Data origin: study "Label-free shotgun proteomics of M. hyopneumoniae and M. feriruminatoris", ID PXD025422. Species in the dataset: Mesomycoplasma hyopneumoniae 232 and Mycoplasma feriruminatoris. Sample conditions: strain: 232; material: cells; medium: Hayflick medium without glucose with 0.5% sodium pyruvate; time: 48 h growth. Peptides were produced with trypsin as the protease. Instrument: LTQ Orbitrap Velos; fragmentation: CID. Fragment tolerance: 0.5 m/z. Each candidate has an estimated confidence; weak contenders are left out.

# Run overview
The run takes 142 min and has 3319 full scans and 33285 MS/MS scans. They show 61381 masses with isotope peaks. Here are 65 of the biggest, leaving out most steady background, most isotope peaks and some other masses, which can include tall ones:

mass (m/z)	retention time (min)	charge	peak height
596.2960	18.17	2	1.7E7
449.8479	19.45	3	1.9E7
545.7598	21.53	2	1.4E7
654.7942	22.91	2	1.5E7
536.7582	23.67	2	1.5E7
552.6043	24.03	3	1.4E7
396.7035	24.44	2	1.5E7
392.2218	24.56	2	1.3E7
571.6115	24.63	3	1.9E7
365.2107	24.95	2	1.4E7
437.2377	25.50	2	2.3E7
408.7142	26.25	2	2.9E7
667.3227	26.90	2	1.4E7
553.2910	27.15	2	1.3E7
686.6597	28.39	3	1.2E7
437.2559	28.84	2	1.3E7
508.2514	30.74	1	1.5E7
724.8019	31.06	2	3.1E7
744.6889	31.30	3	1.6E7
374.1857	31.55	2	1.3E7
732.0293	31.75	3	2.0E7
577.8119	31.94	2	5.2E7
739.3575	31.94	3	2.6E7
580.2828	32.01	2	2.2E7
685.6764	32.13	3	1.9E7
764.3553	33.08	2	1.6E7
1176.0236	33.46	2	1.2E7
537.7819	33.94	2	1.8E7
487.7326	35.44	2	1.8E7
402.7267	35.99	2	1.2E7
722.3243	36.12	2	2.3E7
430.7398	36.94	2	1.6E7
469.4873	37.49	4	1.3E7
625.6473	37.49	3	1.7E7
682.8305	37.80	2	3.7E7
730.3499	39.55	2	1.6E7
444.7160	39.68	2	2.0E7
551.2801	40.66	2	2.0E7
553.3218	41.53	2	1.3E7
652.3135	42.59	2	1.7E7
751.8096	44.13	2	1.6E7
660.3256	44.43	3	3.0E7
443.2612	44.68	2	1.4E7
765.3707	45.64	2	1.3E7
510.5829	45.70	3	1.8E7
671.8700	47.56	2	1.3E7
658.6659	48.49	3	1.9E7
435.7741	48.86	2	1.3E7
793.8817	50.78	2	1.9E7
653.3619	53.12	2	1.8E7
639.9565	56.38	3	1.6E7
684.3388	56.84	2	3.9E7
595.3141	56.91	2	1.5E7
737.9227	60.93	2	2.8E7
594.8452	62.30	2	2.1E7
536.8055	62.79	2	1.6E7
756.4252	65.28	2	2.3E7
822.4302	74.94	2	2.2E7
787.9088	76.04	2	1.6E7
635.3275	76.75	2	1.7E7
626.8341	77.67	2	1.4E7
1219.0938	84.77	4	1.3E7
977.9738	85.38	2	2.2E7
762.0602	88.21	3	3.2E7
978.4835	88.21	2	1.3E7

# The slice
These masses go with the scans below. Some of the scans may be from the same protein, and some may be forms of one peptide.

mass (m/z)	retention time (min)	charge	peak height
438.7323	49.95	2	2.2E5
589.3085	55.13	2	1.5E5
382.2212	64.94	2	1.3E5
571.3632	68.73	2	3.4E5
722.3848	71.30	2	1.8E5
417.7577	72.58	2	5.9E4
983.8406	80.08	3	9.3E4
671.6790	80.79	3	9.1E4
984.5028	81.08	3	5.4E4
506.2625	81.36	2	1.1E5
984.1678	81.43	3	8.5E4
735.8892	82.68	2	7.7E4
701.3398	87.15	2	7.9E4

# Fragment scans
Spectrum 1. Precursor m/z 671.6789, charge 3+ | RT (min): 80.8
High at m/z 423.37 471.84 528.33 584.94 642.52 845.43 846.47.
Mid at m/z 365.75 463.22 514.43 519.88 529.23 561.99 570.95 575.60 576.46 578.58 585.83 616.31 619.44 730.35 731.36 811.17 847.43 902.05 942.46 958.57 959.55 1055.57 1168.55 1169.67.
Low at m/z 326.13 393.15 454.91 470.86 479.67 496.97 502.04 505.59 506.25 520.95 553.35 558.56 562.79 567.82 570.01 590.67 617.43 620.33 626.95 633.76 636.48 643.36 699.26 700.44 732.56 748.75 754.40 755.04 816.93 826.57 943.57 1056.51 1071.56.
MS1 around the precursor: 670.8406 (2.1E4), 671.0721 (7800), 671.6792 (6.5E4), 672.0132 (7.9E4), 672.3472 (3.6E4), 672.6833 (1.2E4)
Possible peptides:
- HHNLNNPDLIPEIIMDK, probability 99%
Source protein: Signal recognition particle receptor FtsY (ftsY, Q602E2, Mesomycoplasma hyopneumoniae)
Peak annotations:
- 393.15: y3
- 423.37: y7^2
- 471.84: b8^2
- 506.25: y4
- 528.33: b9^2
- 584.94: b10^2 or b15^3
- 616.31: b5
- 617.43: b5+i
- 619.44: y5
- 620.33: y5+i
- 642.52: y11^2
- 730.35: b6
- 754.40: b13^2
- 845.43: y7
- 846.47: y7+i
- 942.46: b8
- 943.57: b8+i
- 958.57: y8
- 959.55: y8+i
- 1055.57: b9
- 1056.51: b9+i
- 1071.56: y9
- 1168.55: b10
- 1169.67: y10-NH3

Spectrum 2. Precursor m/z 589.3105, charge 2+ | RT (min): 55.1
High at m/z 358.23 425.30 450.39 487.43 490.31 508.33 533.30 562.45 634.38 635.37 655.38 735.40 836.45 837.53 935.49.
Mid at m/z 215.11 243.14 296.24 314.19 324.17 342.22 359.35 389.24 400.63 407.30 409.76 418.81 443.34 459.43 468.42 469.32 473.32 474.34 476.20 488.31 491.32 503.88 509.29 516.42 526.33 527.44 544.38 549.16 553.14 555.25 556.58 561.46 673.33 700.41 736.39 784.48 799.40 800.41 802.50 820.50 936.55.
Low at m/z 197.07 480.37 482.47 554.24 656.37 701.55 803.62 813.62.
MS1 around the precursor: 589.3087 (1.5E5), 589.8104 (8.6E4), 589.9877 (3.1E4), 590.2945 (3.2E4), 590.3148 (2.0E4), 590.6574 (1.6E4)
Possible peptides:
- EIVTTFEPGGK, probability 99%
Source protein: Thymidylate kinase (tmk, Q601T1, Mesomycoplasma hyopneumoniae)
Peak annotations:
- 215.11: a2
- 243.14: b2
- 314.19: a3
- 324.17: b3-H2O
- 342.22: b3
- 358.23: y4
- 359.35: y4+i
- 418.81: y8^2
- 425.30: b4-H2O
- 443.34: b4
- 468.42: y9^2
- 487.43: y5
- 488.31: y5+i
- 526.33: b5-H2O
- 527.44: b5-H2O+i
- 544.38: b5
- 634.38: y6
- 635.37: y6+i
- 673.33: b6-H2O
- 735.40: y7
- 736.39: y7+i
- 802.50: b7-H2O
- 803.62: b7-H2O+i
- 820.50: b7
- 836.45: y8
- 837.53: y8+i
- 935.49: y9
- 936.55: y9+i

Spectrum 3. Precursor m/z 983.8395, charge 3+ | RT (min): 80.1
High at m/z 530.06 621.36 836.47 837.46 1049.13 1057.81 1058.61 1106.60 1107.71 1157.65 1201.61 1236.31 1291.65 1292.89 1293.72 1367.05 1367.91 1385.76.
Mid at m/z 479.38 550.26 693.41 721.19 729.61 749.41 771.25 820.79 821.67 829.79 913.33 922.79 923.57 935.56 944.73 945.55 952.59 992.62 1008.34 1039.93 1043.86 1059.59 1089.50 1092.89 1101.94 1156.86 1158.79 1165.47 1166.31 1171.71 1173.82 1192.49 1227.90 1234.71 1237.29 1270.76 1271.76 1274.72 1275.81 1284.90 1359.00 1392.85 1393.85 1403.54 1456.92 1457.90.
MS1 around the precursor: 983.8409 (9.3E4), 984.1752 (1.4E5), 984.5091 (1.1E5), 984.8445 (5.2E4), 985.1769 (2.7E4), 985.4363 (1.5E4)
Possible peptides:
- VPNAPHESLLVIDATTGQNGVSQAANFAK, probability 99%
Source protein: Signal recognition particle receptor FtsY (ftsY, Q602E2, Mesomycoplasma hyopneumoniae)
Peak annotations:
- 479.38: y4 or b5
- 530.06: b10^2
- 550.26: y5
- 621.36: y6
- 693.41: b13^2
- 749.41: y7
- 836.47: y8
- 837.46: y8+i
- 922.79: b18^2
- 935.56: y9
- 992.62: y10
- 1008.34: b20^2
- 1057.81: b21^2
- 1106.60: y11
- 1107.71: y11+i
- 1157.65: b11
- 1158.79: b11+i
- 1234.71: y12
- 1236.31: y24^2 or b25^2
- 1270.76: b12
- 1271.76: b12+i
- 1291.65: y13
- 1292.89: b26^2
- 1367.05: b27^2
- 1385.76: b13
- 1392.85: y14
- 1393.85: y14+i
- 1456.92: b14
- 1457.90: b14+i

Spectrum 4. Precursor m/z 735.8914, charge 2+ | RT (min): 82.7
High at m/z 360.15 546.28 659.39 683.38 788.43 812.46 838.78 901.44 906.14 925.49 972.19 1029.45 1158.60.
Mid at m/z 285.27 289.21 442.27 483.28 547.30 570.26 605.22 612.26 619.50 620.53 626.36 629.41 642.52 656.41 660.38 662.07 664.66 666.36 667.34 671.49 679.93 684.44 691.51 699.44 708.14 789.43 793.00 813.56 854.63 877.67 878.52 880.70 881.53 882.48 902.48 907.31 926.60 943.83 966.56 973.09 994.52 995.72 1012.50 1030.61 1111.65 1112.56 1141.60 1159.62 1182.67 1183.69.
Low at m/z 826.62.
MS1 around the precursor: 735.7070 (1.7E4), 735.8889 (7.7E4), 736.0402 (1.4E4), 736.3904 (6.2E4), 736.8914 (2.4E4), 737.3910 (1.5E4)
Possible peptides:
- AAAVEQLEIWANR, probability 99%
Source protein: Signal recognition particle receptor FtsY (ftsY, Q602E2, Mesomycoplasma hyopneumoniae)
Peak annotations:
- 285.27: a4
- 289.21: y2
- 360.15: y3
- 442.27: b5
- 546.28: y4
- 547.30: y4+i
- 570.26: b6
- 620.53: y10-H2O^2
- 629.41: y10^2
- 659.39: y5
- 660.38: y5+i
- 666.36: b7-NH3
- 683.38: b7
- 684.44: b7+i
- 788.43: y6
- 789.43: y6+i
- 812.46: b8
- 813.56: b8+i
- 901.44: y7
- 902.48: y7+i
- 925.49: b9
- 926.60: b9+i
- 1012.50: y8-NH3
- 1029.45: y8
- 1030.61: y8+i
- 1111.65: b10
- 1112.56: b10+i
- 1141.60: y9-NH3
- 1158.60: y9
- 1159.62: y9+i
- 1182.67: b11
- 1183.69: b11+i

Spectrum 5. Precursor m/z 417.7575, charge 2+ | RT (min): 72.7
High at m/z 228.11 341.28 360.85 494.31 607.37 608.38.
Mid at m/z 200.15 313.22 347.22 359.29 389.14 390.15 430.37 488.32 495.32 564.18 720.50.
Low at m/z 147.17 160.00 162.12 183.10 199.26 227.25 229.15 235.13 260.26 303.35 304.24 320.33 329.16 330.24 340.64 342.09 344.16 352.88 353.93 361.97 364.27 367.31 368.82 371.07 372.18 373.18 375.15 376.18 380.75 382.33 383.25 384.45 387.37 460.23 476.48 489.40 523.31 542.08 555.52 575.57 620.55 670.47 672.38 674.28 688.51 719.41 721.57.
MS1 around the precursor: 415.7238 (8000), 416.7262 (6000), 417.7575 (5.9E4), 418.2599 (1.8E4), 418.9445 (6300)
Possible peptides:
- GGIIFSIK, probability 98%
Source protein: Signal recognition particle receptor FtsY (ftsY, Q602E2, Mesomycoplasma hyopneumoniae)
Peak annotations:
- 147.17: y1
- 200.15: a3
- 228.11: b3
- 313.22: a4
- 329.16: y3-H2O
- 341.28: b4
- 347.22: y3
- 360.85: y6^2
- 488.32: b5
- 489.40: b5+i
- 494.31: y4
- 495.32: y4+i
- 607.37: y5
- 608.38: y5+i
- 670.47: b7-H2O
- 688.51: b7
- 720.50: y6
- 721.57: y6+i

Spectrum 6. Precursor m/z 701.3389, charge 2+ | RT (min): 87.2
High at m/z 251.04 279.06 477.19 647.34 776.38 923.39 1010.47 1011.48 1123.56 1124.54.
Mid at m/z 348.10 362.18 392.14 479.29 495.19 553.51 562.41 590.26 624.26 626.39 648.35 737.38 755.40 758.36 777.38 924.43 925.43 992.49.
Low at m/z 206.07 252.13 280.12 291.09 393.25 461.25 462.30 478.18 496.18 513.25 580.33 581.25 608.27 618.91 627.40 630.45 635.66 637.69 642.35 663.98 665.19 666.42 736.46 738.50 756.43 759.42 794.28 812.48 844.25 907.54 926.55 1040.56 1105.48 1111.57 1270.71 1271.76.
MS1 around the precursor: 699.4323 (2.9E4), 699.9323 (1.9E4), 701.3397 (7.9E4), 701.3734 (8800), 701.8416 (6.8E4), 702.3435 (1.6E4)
Possible peptides:
- MFISFEGIDASGK, probability 99%
Source protein: Thymidylate kinase (tmk, Q601T1, Mesomycoplasma hyopneumoniae)
Peak annotations:
- 251.04: a2
- 279.06: b2
- 291.09: y3
- 362.18: y4
- 392.14: b3
- 393.25: b3+i
- 461.25: b4-H2O
- 477.19: y5
- 478.18: y5+i
- 479.29: b4
- 562.41: y11^2
- 590.26: y6
- 608.27: b5-H2O
- 626.39: b5
- 647.34: y7
- 648.35: y7+i
- 737.38: b6-H2O
- 738.50: b6-H2O+i
- 755.40: b6
- 756.43: b6+i
- 758.36: y8-H2O
- 776.38: y8
- 777.38: y8+i
- 794.28: b7-H2O
- 812.48: b7
- 907.54: b8-H2O
- 923.39: y9
- 924.43: y9+i
- 925.43: b8
- 926.55: b8+i
- 992.49: y10-H2O
- 1010.47: y10
- 1011.48: y10+i
- 1040.56: b9
- 1105.48: y11-H2O
- 1111.57: b10
- 1123.56: y11
- 1124.54: y11+i
- 1270.71: y12
- 1271.76: y12+i

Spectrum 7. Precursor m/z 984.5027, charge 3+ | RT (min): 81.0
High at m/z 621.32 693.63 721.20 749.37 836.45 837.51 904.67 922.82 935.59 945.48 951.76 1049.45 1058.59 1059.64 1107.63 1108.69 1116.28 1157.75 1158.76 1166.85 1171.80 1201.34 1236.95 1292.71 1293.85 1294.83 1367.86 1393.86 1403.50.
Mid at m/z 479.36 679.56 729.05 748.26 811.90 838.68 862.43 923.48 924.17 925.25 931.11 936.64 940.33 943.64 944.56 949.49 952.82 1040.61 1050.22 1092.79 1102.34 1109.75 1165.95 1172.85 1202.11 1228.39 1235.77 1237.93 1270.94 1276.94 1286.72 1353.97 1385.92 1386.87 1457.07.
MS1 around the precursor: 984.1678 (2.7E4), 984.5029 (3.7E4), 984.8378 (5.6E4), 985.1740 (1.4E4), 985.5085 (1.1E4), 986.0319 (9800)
Possible peptides:
- VPNAPHESLLVIDATTGQN[Deamidated]GVSQAANFAK selected as M+1, probability 85%
Source protein: Signal recognition particle receptor FtsY (ftsY, Q602E2, Mesomycoplasma hyopneumoniae)
Peak annotations:
- 479.36: y4 or b5
- 621.32: y6
- 693.63: b13^2
- 729.05: b14^2
- 748.26: y15^2
- 749.37: y7
- 836.45: y8
- 837.51: y8+i
- 922.82: b18^2
- 935.59: y9
- 936.64: y9+i
- 945.48: b9
- 1040.61: b10-H2O
- 1092.79: b22-H2O^2
- 1107.63: y11
- 1108.69: y11+i
- 1157.75: b11
- 1158.76: b11+i
- 1165.95: b23^2
- 1201.34: b24^2
- 1235.77: y12
- 1236.95: y24^2 or b25^2
- 1270.94: b12
- 1292.71: y13
- 1385.92: b13
- 1386.87: b13+i
- 1393.86: y14 or b28-H2O^2

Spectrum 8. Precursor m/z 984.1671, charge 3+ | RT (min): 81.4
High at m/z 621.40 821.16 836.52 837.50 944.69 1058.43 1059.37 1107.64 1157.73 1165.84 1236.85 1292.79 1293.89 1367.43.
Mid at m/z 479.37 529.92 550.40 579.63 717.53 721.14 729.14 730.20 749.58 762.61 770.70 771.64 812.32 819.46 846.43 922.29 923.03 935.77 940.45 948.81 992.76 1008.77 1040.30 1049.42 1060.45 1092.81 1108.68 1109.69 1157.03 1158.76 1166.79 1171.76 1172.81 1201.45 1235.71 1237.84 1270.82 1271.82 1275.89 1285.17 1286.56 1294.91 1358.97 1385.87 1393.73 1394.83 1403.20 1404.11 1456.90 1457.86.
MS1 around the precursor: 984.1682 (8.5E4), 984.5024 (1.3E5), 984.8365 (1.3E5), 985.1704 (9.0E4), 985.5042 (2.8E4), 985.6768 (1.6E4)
Compared with scan 3, this peptide measures about 0.98 Da heavier. Shared peaks include scan 3's b14, b20^2, b27^2, y5, y6, y7, y8 and y10.
Possible peptides:
- VPNAPHESLLVIDATTGQN[Deamidated]GVSQAANFAK, probability 95%
Source protein: Signal recognition particle receptor FtsY (ftsY, Q602E2, Mesomycoplasma hyopneumoniae)
Peak annotations:
- 479.37: y4 or b5
- 529.92: b10^2
- 550.40: y5
- 579.63: b11^2
- 621.40: y6
- 729.14: b14^2
- 749.58: y7
- 770.70: b15-H2O^2
- 819.46: y8-NH3
- 821.16: b16-H2O^2
- 836.52: y8
- 837.50: y8+i
- 992.76: y10
- 1008.77: b20^2
- 1058.43: b21^2
- 1092.81: b22-H2O^2
- 1107.64: y11
- 1108.68: y11+i
- 1157.73: b11
- 1158.76: b11+i
- 1165.84: b23^2
- 1201.45: b24^2
- 1235.71: y12
- 1236.85: y24^2 or b25^2
- 1270.82: b12
- 1271.82: b12+i
- 1292.79: y13
- 1293.89: b26^2
- 1367.43: b27^2
- 1385.87: b13
- 1393.73: y14
- 1394.83: y14+i
- 1456.90: b14
- 1457.86: b14+i

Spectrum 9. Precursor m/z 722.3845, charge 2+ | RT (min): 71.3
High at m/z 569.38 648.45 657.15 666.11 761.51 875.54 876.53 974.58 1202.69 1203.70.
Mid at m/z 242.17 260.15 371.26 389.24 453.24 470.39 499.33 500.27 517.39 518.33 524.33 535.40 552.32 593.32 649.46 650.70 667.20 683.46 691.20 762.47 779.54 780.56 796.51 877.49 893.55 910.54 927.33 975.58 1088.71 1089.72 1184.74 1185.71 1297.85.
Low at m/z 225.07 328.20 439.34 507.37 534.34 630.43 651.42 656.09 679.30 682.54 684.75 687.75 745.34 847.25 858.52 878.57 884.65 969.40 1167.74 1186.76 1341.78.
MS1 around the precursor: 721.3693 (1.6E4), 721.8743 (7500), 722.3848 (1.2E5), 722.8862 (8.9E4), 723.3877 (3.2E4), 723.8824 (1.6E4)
Possible peptides:
- LQNNVNLMQELK, probability 99%
Source protein: Signal recognition particle receptor FtsY (ftsY, Q602E2, Mesomycoplasma hyopneumoniae)
Peak annotations:
- 242.17: b2
- 260.15: y2
- 328.20: a3
- 371.26: y3-H2O
- 389.24: y3
- 453.24: b4-NH3
- 470.39: b4
- 499.33: y4-H2O
- 500.27: y4-NH3
- 517.39: y4
- 518.33: y4+i
- 552.32: b5-NH3
- 569.38: b5
- 630.43: y5-H2O
- 648.45: y5
- 649.46: y5+i
- 657.15: y11-H2O^2
- 666.11: y11^2
- 683.46: b6
- 761.51: y6
- 762.47: y6+i
- 779.54: b7-NH3
- 780.56: b7-NH3+i
- 796.51: b7
- 858.52: y7-NH3
- 875.54: y7
- 876.53: y7+i
- 910.54: b8-NH3
- 974.58: y8
- 975.58: y8+i
- 1088.71: y9
- 1089.72: y9+i
- 1167.74: b10-NH3
- 1185.71: y10-NH3
- 1186.76: y10-NH3+i
- 1202.69: y10
- 1203.70: y10+i
- 1297.85: b11

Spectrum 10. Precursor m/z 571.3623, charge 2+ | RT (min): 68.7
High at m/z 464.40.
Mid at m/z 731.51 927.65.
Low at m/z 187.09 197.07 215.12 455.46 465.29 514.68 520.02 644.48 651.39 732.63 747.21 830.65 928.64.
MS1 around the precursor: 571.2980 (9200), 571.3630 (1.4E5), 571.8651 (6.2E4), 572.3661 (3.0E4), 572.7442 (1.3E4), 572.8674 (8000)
Possible peptides:
- ITPVSGIILTK, probability 99%
Source protein: Signal recognition particle receptor FtsY (ftsY, Q602E2, Mesomycoplasma hyopneumoniae)
Peak annotations:
- 215.12: b2
- 455.46: y9-H2O^2
- 464.40: y9^2
- 514.68: y10^2
- 644.48: y6
- 731.51: y7
- 732.63: y7+i
- 927.65: y9
- 928.64: y9+i

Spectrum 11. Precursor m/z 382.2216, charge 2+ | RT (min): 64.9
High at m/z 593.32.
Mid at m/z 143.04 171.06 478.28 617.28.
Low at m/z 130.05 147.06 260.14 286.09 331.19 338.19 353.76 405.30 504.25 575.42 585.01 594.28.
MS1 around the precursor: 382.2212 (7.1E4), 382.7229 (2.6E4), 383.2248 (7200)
Possible peptides:
- GLDFAIK, probability 99%
Source protein: Signal recognition particle receptor FtsY (ftsY, Q602E2, Mesomycoplasma hyopneumoniae)
Peak annotations:
- 130.05: y1-NH3
- 143.04: a2
- 147.06: y1
- 171.06: b2
- 260.14: y2
- 286.09: b3
- 331.19: y3
- 353.76: y6^2
- 478.28: y4
- 504.25: b5
- 593.32: y5
- 594.28: y5+i
- 617.28: b6

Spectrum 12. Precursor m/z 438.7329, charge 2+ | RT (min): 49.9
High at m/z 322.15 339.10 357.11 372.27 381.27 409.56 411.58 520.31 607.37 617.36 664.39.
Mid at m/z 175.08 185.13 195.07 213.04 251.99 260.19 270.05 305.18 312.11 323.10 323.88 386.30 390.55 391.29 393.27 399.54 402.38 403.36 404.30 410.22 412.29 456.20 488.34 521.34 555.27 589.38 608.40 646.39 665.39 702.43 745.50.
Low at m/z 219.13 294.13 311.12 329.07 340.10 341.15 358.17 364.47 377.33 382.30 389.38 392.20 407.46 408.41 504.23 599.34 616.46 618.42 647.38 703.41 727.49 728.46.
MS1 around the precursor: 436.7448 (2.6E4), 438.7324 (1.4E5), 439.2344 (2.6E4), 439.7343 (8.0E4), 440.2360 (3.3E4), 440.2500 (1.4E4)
Possible peptides:
- DPGSVVFR, probability 99%
Source protein: Signal recognition particle receptor FtsY (ftsY, Q602E2, Mesomycoplasma hyopneumoniae)
Peak annotations:
- 175.08: y1
- 185.13: a2
- 195.07: b2-H2O
- 213.04: b2
- 251.99: b3-H2O
- 270.05: b3
- 305.18: y2-NH3
- 322.15: y2
- 339.10: b4-H2O
- 357.11: b4
- 358.17: b4+i
- 381.27: y7^2
- 456.20: b5
- 520.31: y4
- 521.34: y4+i
- 555.27: b6
- 607.37: y5
- 608.40: y5+i
- 646.39: y6-H2O
- 664.39: y6
- 665.39: y6+i
- 702.43: b7
- 703.41: b7+i

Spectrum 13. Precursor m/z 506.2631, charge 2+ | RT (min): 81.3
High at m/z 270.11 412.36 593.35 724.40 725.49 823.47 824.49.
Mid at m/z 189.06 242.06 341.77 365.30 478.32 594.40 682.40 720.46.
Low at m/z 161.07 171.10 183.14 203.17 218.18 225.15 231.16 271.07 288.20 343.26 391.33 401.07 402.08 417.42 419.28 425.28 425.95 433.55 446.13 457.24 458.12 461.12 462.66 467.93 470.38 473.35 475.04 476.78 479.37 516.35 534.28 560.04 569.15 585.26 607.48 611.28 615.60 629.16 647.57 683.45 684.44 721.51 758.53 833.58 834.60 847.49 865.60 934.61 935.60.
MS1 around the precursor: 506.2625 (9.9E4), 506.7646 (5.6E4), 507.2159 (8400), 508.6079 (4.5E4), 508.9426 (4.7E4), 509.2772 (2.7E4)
Possible peptides:
- STVMDLFAK, probability 99%
Source protein: Thymidylate kinase (tmk, Q601T1, Mesomycoplasma hyopneumoniae)
Peak annotations:
- 161.07: a2
- 171.10: b2-H2O
- 189.06: b2
- 218.18: y2
- 270.11: b3-H2O
- 288.20: b3
- 365.30: y3
- 412.36: y7^2
- 419.28: b4
- 478.32: y4
- 479.37: y4+i
- 534.28: b5
- 593.35: y5
- 594.40: y5+i
- 724.40: y6
- 725.49: y6+i
- 823.47: y7
- 824.49: y7+i
- 847.49: b8-H2O

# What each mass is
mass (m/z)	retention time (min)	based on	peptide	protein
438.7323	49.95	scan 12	DPGSVVFR	ftsY
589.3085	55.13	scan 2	EIVTTFEPGGK	tmk
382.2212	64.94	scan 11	GLDFAIK	ftsY
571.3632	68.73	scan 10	ITPVSGIILTK	ftsY
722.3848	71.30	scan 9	LQNNVNLMQELK	ftsY
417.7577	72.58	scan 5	GGIIFSIK	ftsY
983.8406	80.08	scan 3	VPNAPHESLLVIDATTGQNGVSQAANFAK	ftsY
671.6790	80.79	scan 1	HHNLNNPDLIPEIIMDK	ftsY
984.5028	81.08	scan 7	VPNAPHESLLVIDATTGQN[Deamidated]GVSQAANFAK selected as M+1	ftsY
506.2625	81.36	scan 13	STVMDLFAK	tmk
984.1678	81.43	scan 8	VPNAPHESLLVIDATTGQN[Deamidated]GVSQAANFAK	ftsY
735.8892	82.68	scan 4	AAAVEQLEIWANR	ftsY
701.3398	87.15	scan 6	MFISFEGIDASGK	tmk

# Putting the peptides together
- Scans 1, 3, 4, 5, 7, 8, 9, 10, 11 and 12: 8 peptides of Signal recognition particle receptor FtsY (ftsY, Q602E2, Mesomycoplasma hyopneumoniae). These scans cover residues 85-101, 164-176, 190-204, 218-229, 239-278 and 285-292 of its 333 residues.
- Scans 2, 6 and 13: 3 peptides of Thymidylate kinase (tmk, Q601T1, Mesomycoplasma hyopneumoniae). These scans cover residues 1-22 and 32-42 of its 211 residues.